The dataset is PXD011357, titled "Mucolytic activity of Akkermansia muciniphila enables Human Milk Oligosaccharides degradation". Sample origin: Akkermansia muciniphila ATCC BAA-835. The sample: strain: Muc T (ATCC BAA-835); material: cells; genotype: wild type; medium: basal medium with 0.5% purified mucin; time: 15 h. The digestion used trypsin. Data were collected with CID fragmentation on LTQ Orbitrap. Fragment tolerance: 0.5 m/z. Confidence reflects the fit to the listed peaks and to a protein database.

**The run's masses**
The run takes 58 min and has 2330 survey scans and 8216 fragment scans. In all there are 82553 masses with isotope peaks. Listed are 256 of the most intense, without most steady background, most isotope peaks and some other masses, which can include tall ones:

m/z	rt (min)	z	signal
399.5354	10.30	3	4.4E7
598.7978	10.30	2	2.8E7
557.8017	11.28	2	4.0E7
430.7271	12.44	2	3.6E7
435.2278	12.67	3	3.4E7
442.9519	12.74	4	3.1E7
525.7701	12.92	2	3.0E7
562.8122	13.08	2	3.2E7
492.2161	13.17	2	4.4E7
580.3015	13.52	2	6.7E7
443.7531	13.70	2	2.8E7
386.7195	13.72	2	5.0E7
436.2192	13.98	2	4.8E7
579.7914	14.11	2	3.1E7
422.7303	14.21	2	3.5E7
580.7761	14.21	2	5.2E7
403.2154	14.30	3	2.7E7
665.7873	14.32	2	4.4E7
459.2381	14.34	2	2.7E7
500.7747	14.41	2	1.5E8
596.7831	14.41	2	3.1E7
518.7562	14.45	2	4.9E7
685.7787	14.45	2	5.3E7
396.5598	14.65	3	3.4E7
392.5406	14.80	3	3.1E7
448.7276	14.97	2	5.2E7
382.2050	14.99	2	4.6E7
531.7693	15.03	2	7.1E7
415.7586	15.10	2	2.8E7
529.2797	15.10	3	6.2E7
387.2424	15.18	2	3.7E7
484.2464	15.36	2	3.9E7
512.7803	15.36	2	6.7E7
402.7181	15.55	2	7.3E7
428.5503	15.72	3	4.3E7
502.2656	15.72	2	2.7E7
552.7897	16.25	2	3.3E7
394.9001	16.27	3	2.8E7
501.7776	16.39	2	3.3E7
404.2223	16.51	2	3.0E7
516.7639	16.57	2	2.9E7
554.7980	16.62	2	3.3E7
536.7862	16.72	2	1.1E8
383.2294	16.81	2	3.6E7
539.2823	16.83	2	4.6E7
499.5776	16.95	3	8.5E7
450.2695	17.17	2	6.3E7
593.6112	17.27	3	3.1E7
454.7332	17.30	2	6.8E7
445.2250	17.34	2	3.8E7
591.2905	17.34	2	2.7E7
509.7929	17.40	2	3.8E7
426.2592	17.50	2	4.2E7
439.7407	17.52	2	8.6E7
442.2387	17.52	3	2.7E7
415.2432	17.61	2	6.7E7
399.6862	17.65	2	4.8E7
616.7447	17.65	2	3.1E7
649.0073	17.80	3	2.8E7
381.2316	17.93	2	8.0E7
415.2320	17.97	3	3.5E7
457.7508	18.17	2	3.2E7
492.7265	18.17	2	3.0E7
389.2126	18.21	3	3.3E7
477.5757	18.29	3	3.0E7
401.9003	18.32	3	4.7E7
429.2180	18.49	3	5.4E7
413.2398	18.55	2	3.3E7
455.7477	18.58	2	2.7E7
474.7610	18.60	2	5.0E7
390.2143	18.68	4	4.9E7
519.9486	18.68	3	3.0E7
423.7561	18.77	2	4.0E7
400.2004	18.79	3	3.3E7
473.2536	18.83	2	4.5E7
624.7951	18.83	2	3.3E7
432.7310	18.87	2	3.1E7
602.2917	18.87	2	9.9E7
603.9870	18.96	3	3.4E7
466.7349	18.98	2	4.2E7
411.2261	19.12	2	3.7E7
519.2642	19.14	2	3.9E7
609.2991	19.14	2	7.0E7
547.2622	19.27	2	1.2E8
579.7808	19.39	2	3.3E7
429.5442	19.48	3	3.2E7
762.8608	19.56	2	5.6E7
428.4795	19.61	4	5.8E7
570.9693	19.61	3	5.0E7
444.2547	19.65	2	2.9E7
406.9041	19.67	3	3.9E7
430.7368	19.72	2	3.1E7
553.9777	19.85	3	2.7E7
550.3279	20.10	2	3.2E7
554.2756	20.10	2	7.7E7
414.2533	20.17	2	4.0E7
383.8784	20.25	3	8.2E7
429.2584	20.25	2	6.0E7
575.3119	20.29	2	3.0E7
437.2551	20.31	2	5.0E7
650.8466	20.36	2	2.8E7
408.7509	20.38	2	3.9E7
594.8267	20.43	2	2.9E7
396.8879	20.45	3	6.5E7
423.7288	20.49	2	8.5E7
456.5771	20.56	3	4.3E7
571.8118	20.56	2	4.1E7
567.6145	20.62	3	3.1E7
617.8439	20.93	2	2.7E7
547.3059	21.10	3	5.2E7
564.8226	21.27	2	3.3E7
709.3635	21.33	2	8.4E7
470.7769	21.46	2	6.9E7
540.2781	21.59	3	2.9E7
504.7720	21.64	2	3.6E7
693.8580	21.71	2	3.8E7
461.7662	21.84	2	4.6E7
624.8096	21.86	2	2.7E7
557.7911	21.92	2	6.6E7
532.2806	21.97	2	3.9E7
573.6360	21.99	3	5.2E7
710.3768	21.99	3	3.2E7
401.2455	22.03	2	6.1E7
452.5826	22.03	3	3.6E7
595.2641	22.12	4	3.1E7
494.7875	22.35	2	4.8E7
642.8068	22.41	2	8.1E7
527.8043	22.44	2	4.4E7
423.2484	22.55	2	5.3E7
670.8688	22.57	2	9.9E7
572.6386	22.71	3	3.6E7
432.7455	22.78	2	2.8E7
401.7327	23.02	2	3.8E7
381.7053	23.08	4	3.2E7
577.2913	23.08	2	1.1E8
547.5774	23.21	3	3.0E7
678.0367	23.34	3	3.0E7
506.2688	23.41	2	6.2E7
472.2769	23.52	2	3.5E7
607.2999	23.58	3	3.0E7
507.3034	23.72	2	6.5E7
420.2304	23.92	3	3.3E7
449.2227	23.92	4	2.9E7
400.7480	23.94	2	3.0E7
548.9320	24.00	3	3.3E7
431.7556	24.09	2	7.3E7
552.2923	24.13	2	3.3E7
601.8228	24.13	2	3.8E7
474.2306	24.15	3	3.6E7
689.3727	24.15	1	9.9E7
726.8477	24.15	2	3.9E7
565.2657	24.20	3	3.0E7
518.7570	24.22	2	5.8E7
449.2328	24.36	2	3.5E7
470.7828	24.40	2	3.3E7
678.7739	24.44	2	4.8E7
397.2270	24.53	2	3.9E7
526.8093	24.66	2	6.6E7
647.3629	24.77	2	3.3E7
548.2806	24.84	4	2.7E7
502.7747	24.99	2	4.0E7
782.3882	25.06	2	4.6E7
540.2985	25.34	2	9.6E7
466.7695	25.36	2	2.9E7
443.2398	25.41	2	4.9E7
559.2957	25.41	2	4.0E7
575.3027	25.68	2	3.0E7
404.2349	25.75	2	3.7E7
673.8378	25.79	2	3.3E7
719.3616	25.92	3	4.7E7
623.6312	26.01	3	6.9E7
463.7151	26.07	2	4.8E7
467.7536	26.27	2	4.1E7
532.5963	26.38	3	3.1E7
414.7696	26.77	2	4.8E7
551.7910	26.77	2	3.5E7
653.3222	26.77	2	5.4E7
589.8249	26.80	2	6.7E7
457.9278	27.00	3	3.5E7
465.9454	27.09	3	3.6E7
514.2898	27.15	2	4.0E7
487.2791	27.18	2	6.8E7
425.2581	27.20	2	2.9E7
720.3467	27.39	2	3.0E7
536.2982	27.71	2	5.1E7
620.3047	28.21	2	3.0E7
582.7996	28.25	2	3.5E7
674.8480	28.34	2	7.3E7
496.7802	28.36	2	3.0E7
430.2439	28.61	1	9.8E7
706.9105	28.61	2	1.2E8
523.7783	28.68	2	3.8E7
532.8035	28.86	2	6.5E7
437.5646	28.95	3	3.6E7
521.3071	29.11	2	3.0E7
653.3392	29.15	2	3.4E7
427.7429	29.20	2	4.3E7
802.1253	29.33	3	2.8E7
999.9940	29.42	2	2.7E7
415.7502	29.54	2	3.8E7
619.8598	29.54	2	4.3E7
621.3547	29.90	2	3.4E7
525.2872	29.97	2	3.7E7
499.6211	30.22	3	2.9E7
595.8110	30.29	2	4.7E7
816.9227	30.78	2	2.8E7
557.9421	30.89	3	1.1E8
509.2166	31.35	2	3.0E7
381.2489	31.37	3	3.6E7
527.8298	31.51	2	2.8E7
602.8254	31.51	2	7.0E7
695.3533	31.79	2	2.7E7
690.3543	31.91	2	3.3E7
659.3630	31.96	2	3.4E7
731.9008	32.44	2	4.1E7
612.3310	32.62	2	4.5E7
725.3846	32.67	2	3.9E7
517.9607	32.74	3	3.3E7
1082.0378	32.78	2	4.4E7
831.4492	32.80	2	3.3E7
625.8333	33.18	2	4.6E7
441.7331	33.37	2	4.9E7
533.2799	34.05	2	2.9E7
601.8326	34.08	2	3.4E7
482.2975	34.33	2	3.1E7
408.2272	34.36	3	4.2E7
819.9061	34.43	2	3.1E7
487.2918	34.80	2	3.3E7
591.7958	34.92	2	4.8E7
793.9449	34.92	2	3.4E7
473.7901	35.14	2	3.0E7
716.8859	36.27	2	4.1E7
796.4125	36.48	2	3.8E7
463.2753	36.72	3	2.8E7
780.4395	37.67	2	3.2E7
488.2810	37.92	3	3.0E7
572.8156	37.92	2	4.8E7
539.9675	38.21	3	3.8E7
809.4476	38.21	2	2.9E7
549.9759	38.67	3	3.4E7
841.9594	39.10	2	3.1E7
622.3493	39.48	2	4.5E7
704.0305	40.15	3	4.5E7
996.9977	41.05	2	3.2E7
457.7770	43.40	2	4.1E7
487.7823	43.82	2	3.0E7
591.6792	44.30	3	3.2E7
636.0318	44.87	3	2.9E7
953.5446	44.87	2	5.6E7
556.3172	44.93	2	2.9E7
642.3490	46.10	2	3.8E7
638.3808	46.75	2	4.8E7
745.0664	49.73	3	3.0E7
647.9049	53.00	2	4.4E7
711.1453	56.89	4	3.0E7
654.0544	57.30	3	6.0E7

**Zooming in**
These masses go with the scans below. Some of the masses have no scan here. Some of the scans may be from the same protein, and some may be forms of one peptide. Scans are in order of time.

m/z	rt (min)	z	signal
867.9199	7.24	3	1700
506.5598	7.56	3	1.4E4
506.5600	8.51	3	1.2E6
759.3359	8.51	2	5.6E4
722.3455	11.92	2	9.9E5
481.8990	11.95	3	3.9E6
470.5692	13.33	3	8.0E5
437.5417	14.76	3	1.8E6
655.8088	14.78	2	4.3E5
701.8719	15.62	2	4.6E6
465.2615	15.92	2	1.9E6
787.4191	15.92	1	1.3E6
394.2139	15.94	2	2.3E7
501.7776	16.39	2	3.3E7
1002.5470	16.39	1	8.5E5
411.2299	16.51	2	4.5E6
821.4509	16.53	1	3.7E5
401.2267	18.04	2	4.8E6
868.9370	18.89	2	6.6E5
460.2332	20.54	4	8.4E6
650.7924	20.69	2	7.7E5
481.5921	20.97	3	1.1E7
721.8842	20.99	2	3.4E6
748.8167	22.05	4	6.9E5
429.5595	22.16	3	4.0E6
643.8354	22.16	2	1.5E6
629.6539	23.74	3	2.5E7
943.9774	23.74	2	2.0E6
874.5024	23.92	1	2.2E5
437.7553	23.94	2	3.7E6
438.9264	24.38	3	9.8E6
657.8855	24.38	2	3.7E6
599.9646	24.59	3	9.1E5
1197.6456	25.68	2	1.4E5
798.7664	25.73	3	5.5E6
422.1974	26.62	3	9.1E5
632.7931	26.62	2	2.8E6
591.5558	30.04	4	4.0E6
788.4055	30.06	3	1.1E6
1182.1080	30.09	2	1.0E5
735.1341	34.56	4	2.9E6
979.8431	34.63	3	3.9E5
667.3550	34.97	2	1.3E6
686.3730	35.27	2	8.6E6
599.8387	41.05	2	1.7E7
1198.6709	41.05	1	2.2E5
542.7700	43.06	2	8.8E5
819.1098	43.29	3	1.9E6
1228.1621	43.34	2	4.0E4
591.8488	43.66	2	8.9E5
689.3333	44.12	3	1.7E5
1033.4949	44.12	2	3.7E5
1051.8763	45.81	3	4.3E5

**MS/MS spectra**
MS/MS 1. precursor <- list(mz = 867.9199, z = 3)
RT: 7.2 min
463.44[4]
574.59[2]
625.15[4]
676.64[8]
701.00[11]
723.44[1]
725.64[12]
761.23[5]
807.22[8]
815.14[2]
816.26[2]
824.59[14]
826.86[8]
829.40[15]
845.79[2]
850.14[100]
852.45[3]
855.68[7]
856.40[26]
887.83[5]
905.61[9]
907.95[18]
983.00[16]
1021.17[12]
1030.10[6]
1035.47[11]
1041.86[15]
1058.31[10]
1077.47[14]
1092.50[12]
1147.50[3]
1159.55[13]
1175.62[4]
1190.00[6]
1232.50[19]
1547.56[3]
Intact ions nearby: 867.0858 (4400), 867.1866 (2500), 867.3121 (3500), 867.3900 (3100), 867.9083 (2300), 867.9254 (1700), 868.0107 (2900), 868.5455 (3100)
Peak labels: no assignments
Call: no confident match

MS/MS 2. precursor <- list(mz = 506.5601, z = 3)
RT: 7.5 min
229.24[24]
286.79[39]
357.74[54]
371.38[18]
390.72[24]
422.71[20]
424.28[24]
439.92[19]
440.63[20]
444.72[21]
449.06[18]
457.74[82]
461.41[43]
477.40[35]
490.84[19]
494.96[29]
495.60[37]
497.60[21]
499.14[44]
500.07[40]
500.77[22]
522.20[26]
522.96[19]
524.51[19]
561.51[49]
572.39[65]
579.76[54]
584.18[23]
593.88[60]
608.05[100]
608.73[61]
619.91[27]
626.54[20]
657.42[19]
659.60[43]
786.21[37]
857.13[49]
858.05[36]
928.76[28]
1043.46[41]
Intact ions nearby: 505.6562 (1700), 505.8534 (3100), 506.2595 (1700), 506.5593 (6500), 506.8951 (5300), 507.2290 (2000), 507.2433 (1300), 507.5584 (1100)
Peak labels: y4(2+) at 229.24; y5 +D at 572.39; y5(2+) at 286.79; y7(2+) +AA at 357.74; y8(2+) +E at 422.71; y9(2+) +A at 457.74; y10 +E at 1043.46; y11(2+) +D at 579.76; y12(2+) +C(cam) at 659.60; y12(3+) at 440.63; b6-18 at 657.42; y10(2+) or b10-18(2+) at 522.20; prec-18(3+) at 500.77
Call: QAC(cam)DEAEAADGKPR (confidence 99%)

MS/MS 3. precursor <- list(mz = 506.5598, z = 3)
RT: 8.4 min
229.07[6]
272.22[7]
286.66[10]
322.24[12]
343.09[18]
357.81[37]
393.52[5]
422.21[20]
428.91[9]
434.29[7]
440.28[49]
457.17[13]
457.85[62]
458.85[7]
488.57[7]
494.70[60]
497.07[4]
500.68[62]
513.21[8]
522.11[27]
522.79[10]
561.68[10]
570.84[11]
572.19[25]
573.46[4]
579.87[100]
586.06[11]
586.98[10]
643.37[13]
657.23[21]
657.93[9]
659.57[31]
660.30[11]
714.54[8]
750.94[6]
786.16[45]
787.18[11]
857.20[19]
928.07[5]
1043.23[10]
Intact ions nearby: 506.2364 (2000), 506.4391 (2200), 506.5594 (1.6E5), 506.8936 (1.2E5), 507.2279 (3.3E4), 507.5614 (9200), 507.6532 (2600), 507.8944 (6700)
The same precursor as scan 2. The peaks in common include scan 2's y5, y5(2+), y7(2+), y8(2+), y9(2+), y11(2+), y12(2+) and y12(3+).
Peak labels: y2 +PR at 272.22; y4 +GK at 457.17; y4(2+) at 229.07; y5 +D at 572.19; y5(2+) at 286.66; y6 +A at 643.37; y6(2+) at 322.24; y7 +A at 714.54; y7(2+) at 357.81; y8(2+) +E at 422.21; y9(2+) +A at 457.85; y11(2+) +DE at 579.87; y12(2+) +C(cam) at 659.57; y12(3+) at 440.28; y10-18(2+) at 513.21; y11-18(2+) at 570.84; b5-18 at 586.06; b6-18 at 657.23; b7-18 at 786.16; b7-18(2+) at 393.52; b8-18 at 857.20; y10(2+) or b10-18(2+) at 522.11; y10 or b10-18 at 1043.23; prec-18(3+) at 500.68; b7-18 iso1 at 787.18
Call: QAC(cam)DEAEAADGKPR (confidence 99%)

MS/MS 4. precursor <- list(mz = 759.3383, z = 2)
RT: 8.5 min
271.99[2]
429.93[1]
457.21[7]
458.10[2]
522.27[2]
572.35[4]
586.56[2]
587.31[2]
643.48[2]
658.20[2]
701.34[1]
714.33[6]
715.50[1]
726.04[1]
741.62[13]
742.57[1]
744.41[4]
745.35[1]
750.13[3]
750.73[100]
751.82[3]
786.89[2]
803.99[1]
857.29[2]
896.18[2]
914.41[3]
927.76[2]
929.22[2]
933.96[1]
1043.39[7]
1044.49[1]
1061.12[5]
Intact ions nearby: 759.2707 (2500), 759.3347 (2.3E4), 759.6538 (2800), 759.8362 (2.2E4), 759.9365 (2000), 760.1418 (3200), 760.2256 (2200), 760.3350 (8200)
The same neutral mass as scan 3, in a different charge state and at about the same time. The peaks in common include that scan's y2, y5 and y7.
Peak labels: y2 +PR at 271.99; y5 +DGK at 572.35; y7 +AA at 714.33; y9 +AE at 914.41; b10 at 1061.12; b6-17 at 658.20; b9-17 at 929.22; prec-18(2+) at 750.73; y7 iso1 at 715.50
Call: QAC(cam)DEAEAADGKPR (confidence 99%)

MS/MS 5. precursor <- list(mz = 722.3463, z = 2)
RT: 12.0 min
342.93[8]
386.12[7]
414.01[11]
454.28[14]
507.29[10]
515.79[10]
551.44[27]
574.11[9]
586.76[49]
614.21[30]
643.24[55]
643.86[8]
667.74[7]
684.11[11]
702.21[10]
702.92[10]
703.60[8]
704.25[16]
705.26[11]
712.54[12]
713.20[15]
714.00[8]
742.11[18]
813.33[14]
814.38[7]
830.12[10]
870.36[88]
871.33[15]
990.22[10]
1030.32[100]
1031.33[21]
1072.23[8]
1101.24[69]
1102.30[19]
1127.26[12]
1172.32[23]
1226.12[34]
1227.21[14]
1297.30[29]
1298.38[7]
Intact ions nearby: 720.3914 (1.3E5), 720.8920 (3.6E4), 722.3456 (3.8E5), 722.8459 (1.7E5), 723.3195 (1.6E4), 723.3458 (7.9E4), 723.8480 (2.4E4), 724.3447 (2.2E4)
Peak labels: y4 at 454.28; y5 +C(cam) at 614.21; y6 +Q at 742.11; y7 +A at 813.33; y8 +G at 870.36; y9 +C(cam) at 1030.32; y9(2+) at 515.79; y10 +A at 1101.24; y10(2+) at 551.44; y11 +A at 1172.32; y11(2+) at 586.76; y12(2+) +L at 643.24; b4 at 342.93; b5 +A at 414.01; b6 +C(cam) at 574.11; b8 +GA at 702.21; b9 +Q at 830.12; b10 +C(cam) at 990.22; b11 +H at 1127.26; b12 +V at 1226.12; b13 +A at 1297.30; b8-18 at 684.11; a5 at 386.12; prec-18(2+) at 713.20; y7 iso1 at 814.38; y8 iso1 at 871.33; y9 iso1 at 1031.33; y10 iso1 at 1102.30; b12 iso1 at 1227.21; b13 iso1 at 1298.38
Call: SALAAC(cam)GAQC(cam)HVAK (confidence 99%)

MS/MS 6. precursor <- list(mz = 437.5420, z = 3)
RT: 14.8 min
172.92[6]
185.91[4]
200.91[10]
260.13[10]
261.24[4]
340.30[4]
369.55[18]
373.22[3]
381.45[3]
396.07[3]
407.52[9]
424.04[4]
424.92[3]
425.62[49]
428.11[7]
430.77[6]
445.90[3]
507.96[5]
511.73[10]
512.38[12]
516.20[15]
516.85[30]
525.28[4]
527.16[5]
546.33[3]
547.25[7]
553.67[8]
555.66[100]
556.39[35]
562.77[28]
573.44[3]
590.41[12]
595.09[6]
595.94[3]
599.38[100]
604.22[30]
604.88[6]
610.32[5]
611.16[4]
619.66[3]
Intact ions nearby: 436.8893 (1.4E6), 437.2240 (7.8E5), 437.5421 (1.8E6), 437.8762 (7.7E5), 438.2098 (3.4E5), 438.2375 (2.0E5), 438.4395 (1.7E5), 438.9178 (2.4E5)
Peak labels: y7(2+) at 445.90; y9(2+) +GY at 555.66; y10(2+) +S at 599.38; b2 +LS at 200.91; y10-18(2+) at 590.41
Call: LSGYEAYNHTR (confidence 95%)

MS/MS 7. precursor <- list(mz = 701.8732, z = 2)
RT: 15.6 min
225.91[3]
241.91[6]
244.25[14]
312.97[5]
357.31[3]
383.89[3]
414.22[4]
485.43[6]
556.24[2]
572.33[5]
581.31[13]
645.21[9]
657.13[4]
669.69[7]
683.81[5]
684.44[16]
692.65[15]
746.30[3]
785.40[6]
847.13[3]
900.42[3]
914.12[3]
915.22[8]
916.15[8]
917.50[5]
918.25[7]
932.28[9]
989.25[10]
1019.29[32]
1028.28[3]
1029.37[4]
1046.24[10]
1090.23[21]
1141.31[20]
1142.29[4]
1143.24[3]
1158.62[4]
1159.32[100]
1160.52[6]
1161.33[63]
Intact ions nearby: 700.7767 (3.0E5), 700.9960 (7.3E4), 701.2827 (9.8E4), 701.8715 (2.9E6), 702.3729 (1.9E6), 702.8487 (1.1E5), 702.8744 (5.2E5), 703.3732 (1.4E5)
Peak labels: y2 +PK at 244.25; y4 +GI at 414.22; y6 +AA at 556.24; y7 +T at 657.13; y8 +Q at 785.40; y9 +M(ox) at 932.28; y10 +S at 1019.29; y11 +A at 1090.23; y12 +A at 1161.33; y12(2+) at 581.31; y13(2+) +Q at 645.21; b2 +IQ at 241.91; b3 +A at 312.97; b4 +A at 383.89; b7 +SM(ox)Q at 746.30; b8 +T at 847.13; b9 +A at 918.25; b10 +A at 989.25; b11 +G at 1046.24; b12 +I at 1159.32; y2-18 at 225.91; y9-17 at 915.22; b9-18 at 900.42; b11-18 at 1028.28; b11-17 at 1029.37; b12-18 at 1141.31; prec-18(2+) at 692.65
Call: IQAASM(ox)QTAAGIPK (confidence 99%)

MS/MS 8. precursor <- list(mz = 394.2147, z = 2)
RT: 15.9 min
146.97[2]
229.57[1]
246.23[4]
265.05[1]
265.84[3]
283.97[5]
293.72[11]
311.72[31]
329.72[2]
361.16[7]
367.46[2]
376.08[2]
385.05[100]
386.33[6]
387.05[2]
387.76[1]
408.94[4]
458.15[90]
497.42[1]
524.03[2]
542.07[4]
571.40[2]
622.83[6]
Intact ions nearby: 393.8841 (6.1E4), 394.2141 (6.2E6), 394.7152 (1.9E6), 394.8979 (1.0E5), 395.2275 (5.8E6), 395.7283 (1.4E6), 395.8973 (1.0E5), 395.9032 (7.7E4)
Peak labels: y1 +K at 146.97; y2 +V at 246.23; y3 +D at 361.16; y4 +P at 458.15; y5 +I at 571.40; b5 at 542.07; b4-18 at 408.94; prec-18(2+) at 385.05
Call: ESIPDVK (confidence 99%)

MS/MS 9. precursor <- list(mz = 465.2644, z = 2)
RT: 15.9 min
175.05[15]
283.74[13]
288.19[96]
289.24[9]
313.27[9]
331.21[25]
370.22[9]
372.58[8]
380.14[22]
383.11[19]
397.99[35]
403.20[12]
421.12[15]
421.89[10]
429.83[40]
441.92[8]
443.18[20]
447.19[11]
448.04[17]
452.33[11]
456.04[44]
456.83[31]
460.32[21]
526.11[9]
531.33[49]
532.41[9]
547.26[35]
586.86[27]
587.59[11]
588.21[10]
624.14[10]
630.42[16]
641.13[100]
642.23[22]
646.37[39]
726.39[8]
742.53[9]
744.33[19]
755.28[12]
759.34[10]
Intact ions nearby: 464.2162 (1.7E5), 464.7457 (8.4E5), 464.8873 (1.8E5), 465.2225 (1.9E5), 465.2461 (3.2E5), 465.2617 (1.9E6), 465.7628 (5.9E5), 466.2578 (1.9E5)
Peak labels: y1 +R at 175.05; y3 +NN at 403.20; y4 +G at 460.32; y5 +S at 547.26; y6 +V at 646.37; y7 +I at 759.34; y7(2+) at 380.14; b4 at 383.11; b7 +SGN at 641.13; b8 +N at 755.28; y4-17 at 443.18; b5-18 at 452.33; prec-18(2+) at 456.04; b7 iso1 at 642.23
Call: GLIVSGNNR (confidence 50%); alternatively GIIVSGNNR (confidence 50%)
Mass alone cannot separate the I and L versions.

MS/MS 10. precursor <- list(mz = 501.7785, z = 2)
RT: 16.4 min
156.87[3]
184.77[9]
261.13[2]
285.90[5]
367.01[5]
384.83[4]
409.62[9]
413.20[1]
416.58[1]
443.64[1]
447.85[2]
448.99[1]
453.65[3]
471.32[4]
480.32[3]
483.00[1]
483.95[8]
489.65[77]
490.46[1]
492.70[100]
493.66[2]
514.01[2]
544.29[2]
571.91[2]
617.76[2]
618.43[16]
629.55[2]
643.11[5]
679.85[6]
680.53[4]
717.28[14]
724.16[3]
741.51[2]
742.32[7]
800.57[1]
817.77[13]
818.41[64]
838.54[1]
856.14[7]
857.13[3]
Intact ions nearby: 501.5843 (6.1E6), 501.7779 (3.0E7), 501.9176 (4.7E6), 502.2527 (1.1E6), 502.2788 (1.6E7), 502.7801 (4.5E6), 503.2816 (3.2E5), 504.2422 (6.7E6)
Peak labels: y2 +NK at 261.13; y5 +EEV at 618.43; y6 +V at 717.28; y7 +T at 818.41; y7(2+) at 409.62; b2 +AI at 184.77; b3 +T at 285.90; b5 +VE at 514.01; b6 +E at 643.11; b7 +V at 742.32; b8 +N at 856.14; b4-18 at 367.01; b7-18 at 724.16; a2 at 156.87; prec-18(2+) at 492.70; b8 iso1 at 857.13
Call: AITVEEVNK (confidence 99%)

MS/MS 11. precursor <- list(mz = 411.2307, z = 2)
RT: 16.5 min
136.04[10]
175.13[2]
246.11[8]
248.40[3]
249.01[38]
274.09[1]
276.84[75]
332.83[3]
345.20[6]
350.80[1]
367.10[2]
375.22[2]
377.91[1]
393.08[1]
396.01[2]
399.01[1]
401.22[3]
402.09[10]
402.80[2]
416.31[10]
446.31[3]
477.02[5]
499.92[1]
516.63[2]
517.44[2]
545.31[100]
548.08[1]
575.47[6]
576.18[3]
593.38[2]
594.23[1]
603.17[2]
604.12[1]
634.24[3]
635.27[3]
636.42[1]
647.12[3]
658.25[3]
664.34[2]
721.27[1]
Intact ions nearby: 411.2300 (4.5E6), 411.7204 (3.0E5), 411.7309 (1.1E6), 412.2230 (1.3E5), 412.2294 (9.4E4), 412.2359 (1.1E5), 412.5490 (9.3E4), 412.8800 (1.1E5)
Peak labels: y1 +R at 175.13; y2 +A at 246.11; y3 +V at 345.20; y4 +A at 416.31; y5 +E at 545.31; y6 +L at 658.25; b2 +YL at 276.84; b4 +EA at 477.02; b5 +V at 576.18; b6 +A at 647.12; a2 at 249.01; prec-18(2+) at 402.09
Call: YLEAVAR (confidence 99%)

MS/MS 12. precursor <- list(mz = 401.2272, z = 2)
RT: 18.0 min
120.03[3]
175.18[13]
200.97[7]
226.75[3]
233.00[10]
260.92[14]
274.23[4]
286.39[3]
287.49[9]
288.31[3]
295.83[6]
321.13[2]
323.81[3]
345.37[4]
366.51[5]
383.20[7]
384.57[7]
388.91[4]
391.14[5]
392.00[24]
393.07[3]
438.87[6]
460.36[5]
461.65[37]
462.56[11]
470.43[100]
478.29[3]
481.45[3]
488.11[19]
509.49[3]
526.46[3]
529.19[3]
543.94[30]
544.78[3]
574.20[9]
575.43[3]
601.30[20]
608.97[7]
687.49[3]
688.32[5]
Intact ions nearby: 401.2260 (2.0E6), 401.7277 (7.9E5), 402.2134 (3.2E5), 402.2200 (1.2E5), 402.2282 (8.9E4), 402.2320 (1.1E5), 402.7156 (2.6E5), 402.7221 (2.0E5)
Peak labels: y1 +R at 175.18; y4 +GVE at 460.36; y6 +LD at 688.32; prec-18(2+) at 392.00
Call: LLDGVER (confidence 55%); alternatively EALAEIR (confidence 5%)
The evidence is split between these peptides.

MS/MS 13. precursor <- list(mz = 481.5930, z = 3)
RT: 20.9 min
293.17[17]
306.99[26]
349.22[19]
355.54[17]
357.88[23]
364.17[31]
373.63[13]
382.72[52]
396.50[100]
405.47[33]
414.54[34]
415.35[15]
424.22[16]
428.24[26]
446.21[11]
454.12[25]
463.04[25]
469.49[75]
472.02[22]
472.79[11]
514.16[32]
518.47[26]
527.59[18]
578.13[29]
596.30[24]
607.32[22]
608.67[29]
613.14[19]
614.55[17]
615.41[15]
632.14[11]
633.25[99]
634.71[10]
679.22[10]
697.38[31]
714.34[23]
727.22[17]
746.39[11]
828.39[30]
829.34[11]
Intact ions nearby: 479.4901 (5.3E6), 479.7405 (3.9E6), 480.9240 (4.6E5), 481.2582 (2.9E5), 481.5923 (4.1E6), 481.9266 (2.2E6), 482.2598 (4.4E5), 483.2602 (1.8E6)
Peak labels: y5 at 633.25; y6 +L at 746.39; y6(2+) at 373.63; y7(2+) +T at 424.22; y11(2+) at 608.67; b4 at 428.24; b6 +PA at 596.30; b7 +T at 697.38; b7(2+) at 349.22
Call: RAEAPATLDETLR (confidence 99%)

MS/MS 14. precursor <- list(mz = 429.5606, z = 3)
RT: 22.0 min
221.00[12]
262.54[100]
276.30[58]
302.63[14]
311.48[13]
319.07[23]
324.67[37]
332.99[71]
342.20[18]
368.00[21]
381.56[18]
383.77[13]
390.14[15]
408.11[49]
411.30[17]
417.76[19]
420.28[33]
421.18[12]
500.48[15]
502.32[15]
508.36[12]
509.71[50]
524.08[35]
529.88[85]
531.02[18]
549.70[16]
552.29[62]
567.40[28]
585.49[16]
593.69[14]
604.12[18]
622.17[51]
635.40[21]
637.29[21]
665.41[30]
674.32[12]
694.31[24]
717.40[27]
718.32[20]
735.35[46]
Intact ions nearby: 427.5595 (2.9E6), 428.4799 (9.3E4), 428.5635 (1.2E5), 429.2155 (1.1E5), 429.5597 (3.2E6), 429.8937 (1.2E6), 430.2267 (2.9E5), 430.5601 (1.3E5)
Peak labels: y3 +MDR at 421.18; y4 +S at 508.36; y5 +N at 622.17; y6 +L at 735.35; b3 +ARN at 342.20; b5 +PI at 552.29; b6 +L at 665.41; b7(2+) +N at 390.14
Call: ARNPILNSMDR (confidence 99%)

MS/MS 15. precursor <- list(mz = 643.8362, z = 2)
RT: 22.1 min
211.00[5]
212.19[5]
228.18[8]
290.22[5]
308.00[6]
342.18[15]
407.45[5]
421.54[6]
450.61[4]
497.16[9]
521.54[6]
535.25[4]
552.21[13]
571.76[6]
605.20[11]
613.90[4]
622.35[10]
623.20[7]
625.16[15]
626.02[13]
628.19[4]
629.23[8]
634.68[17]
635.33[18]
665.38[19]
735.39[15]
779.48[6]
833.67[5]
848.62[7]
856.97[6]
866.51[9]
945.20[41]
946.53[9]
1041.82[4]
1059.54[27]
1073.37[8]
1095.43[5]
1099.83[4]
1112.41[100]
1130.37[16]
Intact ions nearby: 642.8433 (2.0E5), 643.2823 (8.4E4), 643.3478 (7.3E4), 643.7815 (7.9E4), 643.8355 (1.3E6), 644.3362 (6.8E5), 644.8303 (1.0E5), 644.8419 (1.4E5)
The same neutral mass as scan 14, in a different charge state and at about the same time. Shared peaks include that scan's b3, b5, b6, y5 and y6.
Peak labels: y2 +DR at 290.22; y5 +NSM at 622.35; y6 +L at 735.39; y9 +NPI at 1059.54; b2 +AR at 228.18; b3 +N at 342.18; b5 +PI at 552.21; b6 +L at 665.38; b7 +N at 779.48; b8 +S at 866.51; b10 +MD at 1112.41; y5-17 at 605.20; b2-17 at 211.00; b5-17 at 535.25; b10-17 at 1095.43; prec-18(2+) at 634.68
Call: ARNPILNSMDR (confidence 99%)

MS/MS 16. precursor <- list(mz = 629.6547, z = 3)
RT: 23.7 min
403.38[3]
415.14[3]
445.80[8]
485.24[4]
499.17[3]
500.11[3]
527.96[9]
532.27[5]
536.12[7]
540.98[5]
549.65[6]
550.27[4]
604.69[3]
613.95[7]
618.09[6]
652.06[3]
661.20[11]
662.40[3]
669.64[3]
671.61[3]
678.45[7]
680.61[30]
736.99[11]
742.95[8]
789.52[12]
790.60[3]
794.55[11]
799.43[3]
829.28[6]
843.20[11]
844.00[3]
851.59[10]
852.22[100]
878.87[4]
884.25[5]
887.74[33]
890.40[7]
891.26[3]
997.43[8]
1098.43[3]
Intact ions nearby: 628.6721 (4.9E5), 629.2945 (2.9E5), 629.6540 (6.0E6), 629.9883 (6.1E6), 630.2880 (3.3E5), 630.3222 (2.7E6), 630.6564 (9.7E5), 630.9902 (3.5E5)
Peak labels: y4 at 532.27; y5 +E at 661.20; y6 +Q at 789.52; y7 +T at 890.40; y7(2+) at 445.80; y12(2+) at 680.61; y13(2+) +L at 736.99; y14(2+) +D at 794.55; y15(2+) +D at 852.22; y16(2+) +A at 887.74; b4 at 415.14; b5 +L at 527.96; b9 at 884.25; b10 +I at 997.43; b10(2+) at 499.17; b11 +T at 1098.43; b12(2+) +Q at 613.95; b13(2+) +E at 678.45; b14(2+) +E at 742.95; b15(2+) +L at 799.43; y15-18(2+) or y15-17(2+) at 843.20; y6 iso1 at 790.60; y7 iso1 at 891.26
Call: IADDLGKGNITQEELDR (confidence 99%)

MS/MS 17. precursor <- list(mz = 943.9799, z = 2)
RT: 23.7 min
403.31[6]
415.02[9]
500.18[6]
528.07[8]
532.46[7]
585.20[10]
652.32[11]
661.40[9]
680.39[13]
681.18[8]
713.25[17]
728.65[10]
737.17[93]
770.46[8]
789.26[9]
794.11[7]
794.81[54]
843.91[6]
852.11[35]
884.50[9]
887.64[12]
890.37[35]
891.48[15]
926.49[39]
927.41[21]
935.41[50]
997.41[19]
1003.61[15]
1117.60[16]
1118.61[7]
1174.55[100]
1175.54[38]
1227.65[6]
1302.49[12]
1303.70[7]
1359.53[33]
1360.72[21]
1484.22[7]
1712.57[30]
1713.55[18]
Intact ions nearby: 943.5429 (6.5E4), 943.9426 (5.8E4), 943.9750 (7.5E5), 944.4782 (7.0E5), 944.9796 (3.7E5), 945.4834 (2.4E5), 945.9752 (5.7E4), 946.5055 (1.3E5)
The same neutral mass as scan 16, at another charge and at about the same time. Shared peaks include that scan's y5, y6, y7, y12(2+), y13(2+), y14(2+), y15(2+) and y16(2+).
Peak labels: y3 +LDR at 403.31; y4 +E at 532.46; y5 +E at 661.40; y6 +Q at 789.26; y7 +T at 890.37; y8 +I at 1003.61; y9 +N at 1117.60; y10 +G at 1174.55; y11 +K at 1302.49; y11(2+) at 652.32; y12 +G at 1359.53; y12(2+) at 680.39; y13(2+) +L at 737.17; y14(2+) +D at 794.81; y15(2+) +D at 852.11; y16(2+) +A at 887.64; b4 at 415.02; b5 +L at 528.07; b6 +G at 585.20; b7 +K at 713.25; b8 +G at 770.46; b9 +N at 884.50; b10 +I at 997.41; b16 at 1712.57; a5 at 500.18; y7 iso1 at 891.48; y9 iso1 at 1118.61; y10 iso1 at 1175.54; y12 iso1 at 1360.72; b16 iso1 at 1713.55
Call: IADDLGKGNITQEELDR (confidence 99%)

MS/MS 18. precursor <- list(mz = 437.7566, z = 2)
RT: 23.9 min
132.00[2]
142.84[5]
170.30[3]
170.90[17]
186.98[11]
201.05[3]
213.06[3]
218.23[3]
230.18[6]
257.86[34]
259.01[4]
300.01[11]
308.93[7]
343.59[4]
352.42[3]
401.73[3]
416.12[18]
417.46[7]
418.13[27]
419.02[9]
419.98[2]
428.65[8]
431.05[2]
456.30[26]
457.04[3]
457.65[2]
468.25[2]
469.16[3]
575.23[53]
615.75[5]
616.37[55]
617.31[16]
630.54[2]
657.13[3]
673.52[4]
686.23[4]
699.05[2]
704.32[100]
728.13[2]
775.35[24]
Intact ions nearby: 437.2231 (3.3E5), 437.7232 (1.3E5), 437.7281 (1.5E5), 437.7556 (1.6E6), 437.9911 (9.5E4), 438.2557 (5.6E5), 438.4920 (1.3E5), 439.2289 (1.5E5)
Peak labels: y5 at 575.23; y6 +E at 704.32; y7 +A at 775.35; b2 +VA at 170.90; b3 +E at 300.01; b6 +PFL at 657.13; y2-17 at 201.05; y6-18 at 686.23; prec-18(2+) at 428.65
Call: VAEPFLAK (confidence 98%)

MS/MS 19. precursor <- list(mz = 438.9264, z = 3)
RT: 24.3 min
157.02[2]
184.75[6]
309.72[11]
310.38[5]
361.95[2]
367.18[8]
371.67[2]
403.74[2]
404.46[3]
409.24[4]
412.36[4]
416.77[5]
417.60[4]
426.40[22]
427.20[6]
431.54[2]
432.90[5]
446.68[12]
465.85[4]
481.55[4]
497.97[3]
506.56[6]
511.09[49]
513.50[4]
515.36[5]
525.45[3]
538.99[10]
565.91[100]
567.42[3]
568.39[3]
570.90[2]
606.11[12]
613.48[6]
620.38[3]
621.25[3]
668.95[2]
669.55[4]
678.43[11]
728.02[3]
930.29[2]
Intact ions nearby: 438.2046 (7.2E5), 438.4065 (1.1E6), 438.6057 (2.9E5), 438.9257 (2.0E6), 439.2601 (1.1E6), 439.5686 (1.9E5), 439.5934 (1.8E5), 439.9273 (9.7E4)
Peak labels: y8(2+) at 465.85; y9(2+) +V at 515.36; y10(2+) +T at 565.91; b4-18 at 367.18
Call: AITVEEVNKLAK (confidence 90%)

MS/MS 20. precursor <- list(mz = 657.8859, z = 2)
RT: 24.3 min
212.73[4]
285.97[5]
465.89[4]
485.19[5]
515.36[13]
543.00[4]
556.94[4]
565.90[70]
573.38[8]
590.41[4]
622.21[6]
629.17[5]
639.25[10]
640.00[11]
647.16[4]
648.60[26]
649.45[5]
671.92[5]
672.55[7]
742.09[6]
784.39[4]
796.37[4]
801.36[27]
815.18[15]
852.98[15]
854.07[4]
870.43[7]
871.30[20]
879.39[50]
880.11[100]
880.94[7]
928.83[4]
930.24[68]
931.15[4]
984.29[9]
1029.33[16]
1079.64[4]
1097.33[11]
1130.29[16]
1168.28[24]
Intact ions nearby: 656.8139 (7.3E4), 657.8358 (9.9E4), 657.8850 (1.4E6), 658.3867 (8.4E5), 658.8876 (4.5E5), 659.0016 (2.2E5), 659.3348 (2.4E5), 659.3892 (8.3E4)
Against scan 10, the neutral mass is about 312.21 Da heavier. Recurring here: scan 10's b3 and b7. Shifted by that mass: that scan's b8 to 1168.28 (b11 here), y2 to 573.38 (y5 here), y5 to 930.24 (y8 here), y6 to 1029.33 (y9 here), y7 to 1130.29 (y10 here).
Peak labels: y5 at 573.38; y7 +EV at 801.36; y8 +E at 930.24; y9 +V at 1029.33; y9(2+) at 515.36; y10 +T at 1130.29; y10(2+) at 565.90; y11(2+) +I at 622.21; b3 +AIT at 285.97; b7 at 742.09; b9 +NK at 984.29; b10 +L at 1097.33; b11 +A at 1168.28; prec-18(2+) at 648.60; y8 iso1 at 931.15
Call: AITVEEVNKLAK (confidence 99%)

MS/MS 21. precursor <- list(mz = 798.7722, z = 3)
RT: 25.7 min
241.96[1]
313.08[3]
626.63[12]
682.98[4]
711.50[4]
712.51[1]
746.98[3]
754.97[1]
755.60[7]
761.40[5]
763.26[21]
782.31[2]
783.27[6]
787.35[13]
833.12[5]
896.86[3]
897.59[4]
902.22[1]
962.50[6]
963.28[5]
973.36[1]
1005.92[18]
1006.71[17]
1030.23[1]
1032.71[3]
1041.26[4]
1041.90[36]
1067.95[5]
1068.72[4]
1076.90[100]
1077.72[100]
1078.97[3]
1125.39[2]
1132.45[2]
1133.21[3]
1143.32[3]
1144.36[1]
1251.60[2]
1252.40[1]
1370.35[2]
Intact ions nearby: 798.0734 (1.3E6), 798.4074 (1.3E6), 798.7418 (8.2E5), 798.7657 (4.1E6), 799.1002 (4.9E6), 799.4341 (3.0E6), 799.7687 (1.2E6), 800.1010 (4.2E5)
Peak labels: y11 at 1251.60; y11(2+) at 626.63; y12(2+) +I at 682.98; y13(2+) +G at 711.50; y14(2+) +A at 746.98; y16(2+) +TA at 833.12; y17(2+) +Q at 896.86; y18(2+) +M at 962.50; y19(2+) +S at 1005.92; y20(2+) +A at 1041.90; y21(2+) +A at 1076.90; y22(3+) +Q at 761.40; b3 +IQA at 313.08; y11 iso1 at 1252.40
Call: IQAASMQTAAGIPKQDPQLIKGK (confidence 90%)

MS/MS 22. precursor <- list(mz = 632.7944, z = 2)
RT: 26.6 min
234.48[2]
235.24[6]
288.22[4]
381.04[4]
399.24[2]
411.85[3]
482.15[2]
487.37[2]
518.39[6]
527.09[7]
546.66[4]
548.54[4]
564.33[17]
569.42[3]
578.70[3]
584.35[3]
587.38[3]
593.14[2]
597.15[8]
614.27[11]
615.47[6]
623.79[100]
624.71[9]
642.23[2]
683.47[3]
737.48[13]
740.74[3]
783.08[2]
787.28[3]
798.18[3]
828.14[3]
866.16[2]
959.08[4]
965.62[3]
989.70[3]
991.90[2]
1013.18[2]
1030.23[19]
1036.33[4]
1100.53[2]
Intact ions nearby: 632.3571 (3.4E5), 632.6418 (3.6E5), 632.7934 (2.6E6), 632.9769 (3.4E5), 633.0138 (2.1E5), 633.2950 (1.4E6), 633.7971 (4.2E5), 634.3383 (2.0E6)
Peak labels: y3 +FSK at 381.04; y5 +FN at 642.23; y7 +AD at 828.14; y8 +M at 959.08; y9 +A at 1030.23; y10(2+) +P at 564.33; b8-18 at 866.16; prec-18(2+) at 623.79
Call: HPAMADFNFSK (confidence 99%)

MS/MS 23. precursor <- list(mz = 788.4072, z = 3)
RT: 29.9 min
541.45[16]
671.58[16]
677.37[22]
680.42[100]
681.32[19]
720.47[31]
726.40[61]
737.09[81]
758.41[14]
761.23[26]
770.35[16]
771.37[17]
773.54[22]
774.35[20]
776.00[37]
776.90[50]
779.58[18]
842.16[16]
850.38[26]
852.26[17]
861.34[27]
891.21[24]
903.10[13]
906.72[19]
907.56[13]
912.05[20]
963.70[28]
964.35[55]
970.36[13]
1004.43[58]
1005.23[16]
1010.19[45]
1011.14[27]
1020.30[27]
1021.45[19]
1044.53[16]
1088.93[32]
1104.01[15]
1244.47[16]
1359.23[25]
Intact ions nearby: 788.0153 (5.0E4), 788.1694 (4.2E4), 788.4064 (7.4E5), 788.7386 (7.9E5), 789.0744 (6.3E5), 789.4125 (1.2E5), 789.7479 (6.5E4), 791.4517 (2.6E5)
Peak labels: y7 at 771.37; y8 +A at 842.16; y10 +PA at 1010.19; y13 +PDH at 1359.23; y13(2+) at 680.42; y14(2+) +L at 737.09; y16(2+) +NI at 850.38; y17(2+) +L at 906.72; y18(2+) +N at 964.35; y19(2+) +L at 1020.30; y20(2+) +H at 1088.93; b8 at 891.21; b9 +L at 1004.43; b12(2+) +PDH at 677.37; b16(2+) at 861.34; b17(2+) +T at 912.05; b20(2+) +PPA at 1044.53; b16-18(2+) at 852.26; b14(2+) or b7-17 at 761.23; y10 iso1 at 1011.14
Call: GEHLNLNILPDHPAAETPPAEK (confidence 99%)

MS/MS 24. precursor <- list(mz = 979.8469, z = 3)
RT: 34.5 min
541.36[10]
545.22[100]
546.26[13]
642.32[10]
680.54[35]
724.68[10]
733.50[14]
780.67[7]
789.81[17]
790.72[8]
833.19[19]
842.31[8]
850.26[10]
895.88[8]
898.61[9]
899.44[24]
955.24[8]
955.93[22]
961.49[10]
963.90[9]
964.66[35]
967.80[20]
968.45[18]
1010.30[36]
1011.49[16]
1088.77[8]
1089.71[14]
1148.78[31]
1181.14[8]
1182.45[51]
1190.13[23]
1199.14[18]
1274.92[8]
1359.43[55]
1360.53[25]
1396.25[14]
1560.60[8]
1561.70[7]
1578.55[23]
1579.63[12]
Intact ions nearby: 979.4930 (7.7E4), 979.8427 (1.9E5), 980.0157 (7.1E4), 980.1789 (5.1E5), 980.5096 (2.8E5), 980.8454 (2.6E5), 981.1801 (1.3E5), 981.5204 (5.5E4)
Compared with scan 23, this peptide measures about 574.32 Da heavier. The peaks in common include that scan's y8, y10, y13, y18(2+) and y20(2+). Shifted by that mass, divided by the ion's charge: scan 23's b9 to 1578.55 (b14 here), b12(2+) to 964.66 (b17(2+) here), b16(2+) to 1148.78 (b21(2+) here), b17(2+) to 1199.14 (b22(2+) here).
Peak labels: y5 at 541.36; y6 +T at 642.32; y8 +AE at 842.31; y10 +PA at 1010.30; y13 +PDH at 1359.43; y18(2+) at 963.90; y20(2+) +HL at 1088.77; y22(2+) +GE at 1182.45; y24(2+) +GK at 1274.92; b13(2+) at 733.50; b14 +L at 1578.55; b14(2+) at 789.81; b16(2+) +PD at 895.88; b17(2+) +H at 964.66; b21(2+) at 1148.78; b22(2+) +T at 1199.14; b26(2+) at 1396.25; b14-18 at 1560.60; b14-18(2+) at 780.67; b22-18(2+) at 1190.13; y13(2+) or y19(3+) at 680.54; b13-17(2+) or b13-18(2+) at 724.68; y16(2+) or y24(3+) at 850.26; y13 iso1 at 1360.53; b14 iso1 at 1579.63
Call: EIFGKGEHLNLNILPDHPAAETPPAEK (confidence 99%)

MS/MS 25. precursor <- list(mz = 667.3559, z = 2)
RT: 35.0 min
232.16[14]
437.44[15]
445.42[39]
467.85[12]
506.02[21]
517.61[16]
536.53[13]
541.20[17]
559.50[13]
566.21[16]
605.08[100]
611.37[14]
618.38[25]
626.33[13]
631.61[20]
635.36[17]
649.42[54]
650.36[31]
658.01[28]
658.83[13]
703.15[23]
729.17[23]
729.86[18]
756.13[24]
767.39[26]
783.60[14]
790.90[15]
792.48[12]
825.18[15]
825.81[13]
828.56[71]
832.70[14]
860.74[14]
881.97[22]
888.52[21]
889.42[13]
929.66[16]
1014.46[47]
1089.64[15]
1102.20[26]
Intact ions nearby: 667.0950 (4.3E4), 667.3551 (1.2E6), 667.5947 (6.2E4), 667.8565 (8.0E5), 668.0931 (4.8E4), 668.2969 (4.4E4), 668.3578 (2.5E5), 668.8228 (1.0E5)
Peak labels: y2 +GR at 232.16; y4 +NV at 445.42; y7 +NGI at 729.17; y8 +V at 828.56; y9 +W at 1014.46; b4 at 506.02; b5 +V at 605.08; y5-17 at 541.20
Call: GYVWVNGINVGR (confidence 90%)

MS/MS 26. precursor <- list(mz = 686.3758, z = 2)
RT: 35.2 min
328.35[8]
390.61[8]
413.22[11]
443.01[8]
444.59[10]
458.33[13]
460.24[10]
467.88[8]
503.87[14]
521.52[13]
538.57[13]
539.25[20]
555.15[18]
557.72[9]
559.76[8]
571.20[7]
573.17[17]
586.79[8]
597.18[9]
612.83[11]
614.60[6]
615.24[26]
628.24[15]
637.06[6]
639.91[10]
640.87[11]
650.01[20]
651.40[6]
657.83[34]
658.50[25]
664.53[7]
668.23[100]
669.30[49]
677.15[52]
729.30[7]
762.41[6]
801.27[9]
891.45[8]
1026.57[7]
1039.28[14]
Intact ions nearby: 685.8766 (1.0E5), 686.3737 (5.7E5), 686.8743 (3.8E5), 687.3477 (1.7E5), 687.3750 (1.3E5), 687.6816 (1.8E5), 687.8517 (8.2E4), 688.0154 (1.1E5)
Peak labels: no assignments
Call: not identified

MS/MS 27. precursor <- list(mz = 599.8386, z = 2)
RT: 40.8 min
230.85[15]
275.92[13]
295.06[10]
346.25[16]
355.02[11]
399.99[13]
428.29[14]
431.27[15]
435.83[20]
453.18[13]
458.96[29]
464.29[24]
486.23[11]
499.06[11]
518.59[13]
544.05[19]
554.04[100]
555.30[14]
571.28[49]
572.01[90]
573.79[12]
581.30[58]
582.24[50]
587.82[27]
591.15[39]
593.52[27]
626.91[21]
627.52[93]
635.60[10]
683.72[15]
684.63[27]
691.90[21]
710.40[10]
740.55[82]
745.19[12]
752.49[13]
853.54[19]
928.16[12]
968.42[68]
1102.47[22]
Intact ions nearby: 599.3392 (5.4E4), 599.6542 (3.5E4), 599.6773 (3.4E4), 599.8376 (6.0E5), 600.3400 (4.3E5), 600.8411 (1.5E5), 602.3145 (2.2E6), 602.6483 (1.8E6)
Peak labels: y5 at 627.52; y6 +I at 740.55; y7 +I at 853.54; y8 +D at 968.42; b2 +TE at 230.85; b4 +DI at 458.96; b5 +I at 572.01; y3-17 at 399.99; b5-18 at 554.04; prec-18(2+) at 591.15
Call: TEDIIPLLER (confidence 90%)

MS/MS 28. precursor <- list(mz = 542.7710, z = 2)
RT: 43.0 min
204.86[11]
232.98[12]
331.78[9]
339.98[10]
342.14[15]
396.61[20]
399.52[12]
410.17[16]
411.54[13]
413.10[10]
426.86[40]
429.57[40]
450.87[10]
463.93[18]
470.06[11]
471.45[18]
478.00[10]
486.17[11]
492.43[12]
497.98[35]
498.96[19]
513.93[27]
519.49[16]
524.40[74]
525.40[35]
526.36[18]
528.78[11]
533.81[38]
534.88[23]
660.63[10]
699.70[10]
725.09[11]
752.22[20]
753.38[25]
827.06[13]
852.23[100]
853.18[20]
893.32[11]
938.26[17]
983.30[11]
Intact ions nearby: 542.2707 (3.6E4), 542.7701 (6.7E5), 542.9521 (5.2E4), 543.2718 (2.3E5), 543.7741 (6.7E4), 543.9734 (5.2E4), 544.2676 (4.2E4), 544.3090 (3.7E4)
Peak labels: y5 at 753.38; y6 +V at 852.23; y6(2+) at 426.86; y7 +M at 983.30; b2 +TM at 232.98; b6 at 752.22; b7 +W at 938.26; a2 at 204.86; prec-18(2+) at 533.81; y6 iso1 at 853.18
Call: TMVC(cam)LFWK (confidence 99%)

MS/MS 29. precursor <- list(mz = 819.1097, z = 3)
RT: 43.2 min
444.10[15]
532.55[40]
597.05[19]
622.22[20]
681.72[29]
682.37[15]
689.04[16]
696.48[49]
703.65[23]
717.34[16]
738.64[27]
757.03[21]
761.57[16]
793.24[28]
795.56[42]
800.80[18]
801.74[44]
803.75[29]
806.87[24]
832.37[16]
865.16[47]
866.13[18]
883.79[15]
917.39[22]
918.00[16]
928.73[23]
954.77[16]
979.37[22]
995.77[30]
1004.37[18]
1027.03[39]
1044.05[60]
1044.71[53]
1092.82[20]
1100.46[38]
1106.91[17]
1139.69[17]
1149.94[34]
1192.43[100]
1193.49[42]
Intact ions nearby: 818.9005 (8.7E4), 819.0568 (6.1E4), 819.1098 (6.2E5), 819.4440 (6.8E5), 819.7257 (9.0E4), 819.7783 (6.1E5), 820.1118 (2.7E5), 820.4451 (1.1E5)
Peak labels: y15(2+) at 803.75; y16(2+) +G at 832.37; y18(2+) +AV at 917.39; y20(2+) +GV at 995.77; y21(2+) +P at 1044.05; y21(3+) at 696.48; y22(2+) +L at 1100.46; y23(2+) +V at 1149.94; b7 at 622.22; y9-18 at 979.37
Call: GVVLPGVAVGLDPGLNDGHWAVANK (confidence 90%)

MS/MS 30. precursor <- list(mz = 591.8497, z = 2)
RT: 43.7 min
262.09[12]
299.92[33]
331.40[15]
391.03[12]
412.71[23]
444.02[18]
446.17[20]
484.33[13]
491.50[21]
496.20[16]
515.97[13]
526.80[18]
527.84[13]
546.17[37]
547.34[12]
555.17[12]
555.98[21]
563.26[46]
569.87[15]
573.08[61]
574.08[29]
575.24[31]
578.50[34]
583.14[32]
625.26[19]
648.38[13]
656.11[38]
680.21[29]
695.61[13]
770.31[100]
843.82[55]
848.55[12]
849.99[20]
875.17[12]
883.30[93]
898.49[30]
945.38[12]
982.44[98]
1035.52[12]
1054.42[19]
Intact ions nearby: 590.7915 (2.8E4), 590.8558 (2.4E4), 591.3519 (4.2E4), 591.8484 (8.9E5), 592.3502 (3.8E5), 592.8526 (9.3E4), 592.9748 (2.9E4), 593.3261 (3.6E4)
Peak labels: y3 +LWK at 446.17; y5 +PL at 656.11; y6 +N at 770.31; y7 +L at 883.30; y8 +V at 982.44; b3 +AEV at 299.92
Call: AEVLNPLLWK (confidence 99%)

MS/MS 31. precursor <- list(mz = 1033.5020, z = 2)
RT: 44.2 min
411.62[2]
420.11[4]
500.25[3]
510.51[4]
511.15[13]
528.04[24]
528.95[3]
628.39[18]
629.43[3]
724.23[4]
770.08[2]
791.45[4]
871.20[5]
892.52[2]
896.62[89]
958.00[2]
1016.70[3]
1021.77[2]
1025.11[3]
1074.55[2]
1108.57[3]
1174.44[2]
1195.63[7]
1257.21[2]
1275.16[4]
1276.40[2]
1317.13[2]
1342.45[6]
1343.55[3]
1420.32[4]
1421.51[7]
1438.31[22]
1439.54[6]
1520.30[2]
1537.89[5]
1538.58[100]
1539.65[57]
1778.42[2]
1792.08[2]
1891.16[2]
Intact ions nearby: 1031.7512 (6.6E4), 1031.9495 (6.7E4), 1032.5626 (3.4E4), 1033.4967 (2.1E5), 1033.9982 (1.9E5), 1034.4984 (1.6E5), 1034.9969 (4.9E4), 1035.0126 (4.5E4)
Peak labels: y5 at 628.39; y6 +Y at 791.45; y7 +T at 892.52; y9 +SE at 1108.57; y10 +S at 1195.63; y11 +F at 1342.45; y13 +PV at 1538.58; y13(2+) at 770.08; y16(2+) +PGV at 896.62; b5 at 528.04; b7 +PV at 724.23; b8 +F at 871.20; b11 +SSE at 1174.44; b12 +T at 1275.16; b13 +Y at 1438.31; b5-17 at 511.15; b13-18 at 1420.32; b13-17 at 1421.51; a5 at 500.25; b5 iso1 at 528.95; y5 iso1 at 629.43; y11 iso1 at 1343.55; y13 iso1 at 1539.65
Call: C(cam)NPGVPVFSSETYPGWLR (confidence 90%)

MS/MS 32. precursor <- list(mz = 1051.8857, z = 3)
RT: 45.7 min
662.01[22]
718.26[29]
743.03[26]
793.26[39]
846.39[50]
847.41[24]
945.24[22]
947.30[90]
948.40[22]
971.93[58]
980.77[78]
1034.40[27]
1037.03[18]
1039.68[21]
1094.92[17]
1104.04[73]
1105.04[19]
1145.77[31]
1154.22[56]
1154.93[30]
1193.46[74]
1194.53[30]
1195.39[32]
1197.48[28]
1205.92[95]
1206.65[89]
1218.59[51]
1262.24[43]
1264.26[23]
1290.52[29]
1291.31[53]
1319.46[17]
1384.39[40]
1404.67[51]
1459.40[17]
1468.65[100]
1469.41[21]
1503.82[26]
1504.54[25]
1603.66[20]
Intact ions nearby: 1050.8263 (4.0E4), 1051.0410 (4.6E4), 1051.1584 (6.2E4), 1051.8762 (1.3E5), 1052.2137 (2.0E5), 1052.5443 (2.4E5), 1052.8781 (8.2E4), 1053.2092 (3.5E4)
Peak labels: y8 at 718.26; y10 +GA at 846.39; y11 +T at 947.30; y13 +FV at 1193.46; y25(2+) at 1205.92; y27(2+) +GL at 1291.31; y29(2+) +DA at 1384.39; b16 at 1603.66; b19(2+) +GQT at 945.24; b20(2+) +A at 980.77; b22(2+) +FV at 1104.04; b23(2+) +T at 1154.93; b25(2+) +GA at 1218.59; b26(2+) +S at 1262.24; b27(2+) +D at 1319.46; b29(2+) +VA at 1404.67; b31(2+) +GA at 1468.65; y22-18(2+) at 1034.40; b16-18(2+) at 793.26; b20-18(2+) at 971.93; b22-18(2+) at 1094.92; y25-17(2+) or y25-18(2+) at 1197.48; b15 or b32(2+) at 1504.54; y10 iso1 at 847.41; y11 iso1 at 948.40; y13 iso1 at 1194.53
Call: TALTDAGLPDIGEHLVGQTAFVTGASDVAGAAK (confidence 90%)

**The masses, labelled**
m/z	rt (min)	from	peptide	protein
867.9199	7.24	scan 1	not assigned	-
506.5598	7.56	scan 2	QAC(cam)DEAEAADGKPR	Methionine synthase (B2UNQ8)
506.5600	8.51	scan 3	QAC(cam)DEAEAADGKPR	Methionine synthase (B2UNQ8)
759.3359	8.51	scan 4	QAC(cam)DEAEAADGKPR	Methionine synthase (B2UNQ8)
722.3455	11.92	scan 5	SALAAC(cam)GAQC(cam)HVAK	rplJ
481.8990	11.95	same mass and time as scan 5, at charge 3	SALAAC(cam)GAQC(cam)HVAK	rplJ
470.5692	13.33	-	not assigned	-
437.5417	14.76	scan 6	LSGYEAYNHTR	Methionine synthase (B2UNQ8)
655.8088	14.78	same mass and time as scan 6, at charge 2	LSGYEAYNHTR	Methionine synthase (B2UNQ8)
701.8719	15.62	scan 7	IQAASM(ox)QTAAGIPK	Insulinase family protein (A0AAP8T9T0)
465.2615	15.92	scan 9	GLIVSGNNR (I or L uncertain)	Peptidase M16 domain protein (B2UPD6)
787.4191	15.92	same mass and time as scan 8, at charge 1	ESIPDVK	Peptidase M16 domain protein (B2UPD6)
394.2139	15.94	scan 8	ESIPDVK	Peptidase M16 domain protein (B2UPD6)
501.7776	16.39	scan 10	AITVEEVNK	Peptidase M16 domain protein (B2UPD6)
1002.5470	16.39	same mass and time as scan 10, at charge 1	AITVEEVNK	Peptidase M16 domain protein (B2UPD6)
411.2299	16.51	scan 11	YLEAVAR	Beta-galactosidase (B2UQ71)
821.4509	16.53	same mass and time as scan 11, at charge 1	YLEAVAR	Beta-galactosidase (B2UQ71)
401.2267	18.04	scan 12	LLDGVER (uncertain)	-
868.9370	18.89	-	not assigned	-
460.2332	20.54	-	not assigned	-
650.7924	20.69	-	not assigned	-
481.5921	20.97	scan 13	RAEAPATLDETLR	Peptidase M16 domain protein (B2UPD6)
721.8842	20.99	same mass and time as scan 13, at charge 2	RAEAPATLDETLR	Peptidase M16 domain protein (B2UPD6)
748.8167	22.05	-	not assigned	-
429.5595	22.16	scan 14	ARNPILNSMDR	Peptidase M16 domain protein (B2UPD6)
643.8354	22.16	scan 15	ARNPILNSMDR	Peptidase M16 domain protein (B2UPD6)
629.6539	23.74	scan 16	IADDLGKGNITQEELDR	Peptidase M16 domain protein (B2UPD6)
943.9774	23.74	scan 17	IADDLGKGNITQEELDR	Peptidase M16 domain protein (B2UPD6)
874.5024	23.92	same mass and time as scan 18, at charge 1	VAEPFLAK	Beta-galactosidase (B2UQ71)
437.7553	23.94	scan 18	VAEPFLAK	Beta-galactosidase (B2UQ71)
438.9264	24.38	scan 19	AITVEEVNKLAK	Peptidase M16 domain protein (B2UPD6)
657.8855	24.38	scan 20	AITVEEVNKLAK	Peptidase M16 domain protein (B2UPD6)
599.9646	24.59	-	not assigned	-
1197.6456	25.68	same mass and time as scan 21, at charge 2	IQAASMQTAAGIPKQDPQLIKGK	Insulinase family protein (A0AAP8T9T0)
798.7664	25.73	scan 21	IQAASMQTAAGIPKQDPQLIKGK	Insulinase family protein (A0AAP8T9T0)
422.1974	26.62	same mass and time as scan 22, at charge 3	HPAMADFNFSK	Peptidase M16 domain protein (B2UPD6)
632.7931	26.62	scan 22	HPAMADFNFSK	Peptidase M16 domain protein (B2UPD6)
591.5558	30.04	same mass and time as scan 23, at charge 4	GEHLNLNILPDHPAAETPPAEK	Peptidase M16 domain protein (B2UPD6)
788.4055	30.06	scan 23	GEHLNLNILPDHPAAETPPAEK	Peptidase M16 domain protein (B2UPD6)
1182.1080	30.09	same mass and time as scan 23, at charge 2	GEHLNLNILPDHPAAETPPAEK	Peptidase M16 domain protein (B2UPD6)
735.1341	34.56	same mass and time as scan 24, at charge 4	EIFGKGEHLNLNILPDHPAAETPPAEK	Peptidase M16 domain protein (B2UPD6)
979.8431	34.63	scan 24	EIFGKGEHLNLNILPDHPAAETPPAEK	Peptidase M16 domain protein (B2UPD6)
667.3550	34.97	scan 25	GYVWVNGINVGR	Beta-galactosidase (B2UQ71)
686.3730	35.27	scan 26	not assigned	-
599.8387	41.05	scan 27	TEDIIPLLER	Peptidase M16 domain protein (B2UPD6)
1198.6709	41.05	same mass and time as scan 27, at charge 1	TEDIIPLLER	Peptidase M16 domain protein (B2UPD6)
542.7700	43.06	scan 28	TMVC(cam)LFWK	Peptidase M16 domain protein (B2UPD6)
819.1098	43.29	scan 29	GVVLPGVAVGLDPGLNDGHWAVANK	Beta-galactosidase (B2UQ71)
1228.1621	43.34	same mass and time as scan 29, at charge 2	GVVLPGVAVGLDPGLNDGHWAVANK	Beta-galactosidase (B2UQ71)
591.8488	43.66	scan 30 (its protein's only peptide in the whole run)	AEVLNPLLWK	queA (rests on one peptide)
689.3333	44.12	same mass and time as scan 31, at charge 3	C(cam)NPGVPVFSSETYPGWLR	Beta-galactosidase (B2UQ71)
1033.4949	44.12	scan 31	C(cam)NPGVPVFSSETYPGWLR	Beta-galactosidase (B2UQ71)
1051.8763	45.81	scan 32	TALTDAGLPDIGEHLVGQTAFVTGASDVAGAAK	rplJ

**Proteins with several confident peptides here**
- Scans 2, 3, 4 and 6: 2 peptides of Methionine synthase (Amuc_1961, B2UNQ8). These scans cover residues 145-158 and 376-386 of its 1253 residues.
- Scans 5 and 32: 2 peptides of Large ribosomal subunit protein uL10 (rplJ, B2UQY4). These scans cover residues 40-53 and 59-91 of its 167 residues.
- Scans 7 and 21: 2 peptides of Insulinase family protein (CXU09_05525, A0AAP8T9T0). These scans cover residues 64-86 of its 1510 residues.
- Scans 8, 9, 10, 13, 14, 15, 16, 17, 19, 20, 22, 23, 24, 27 and 28: 12 peptides of Peptidase M16 domain protein (Amuc_0576, B2UPD6). These scans cover residues 689-698, 706-729, 740-747, 822-849, 876-921 and 1159-1167 of its 1442 residues.
- Scans 11, 18, 25, 29 and 31: 5 peptides of Beta-galactosidase (Amuc_0771, B2UQ71). These scans cover residues 177-191, 244-286 and 573-584 of its 643 residues.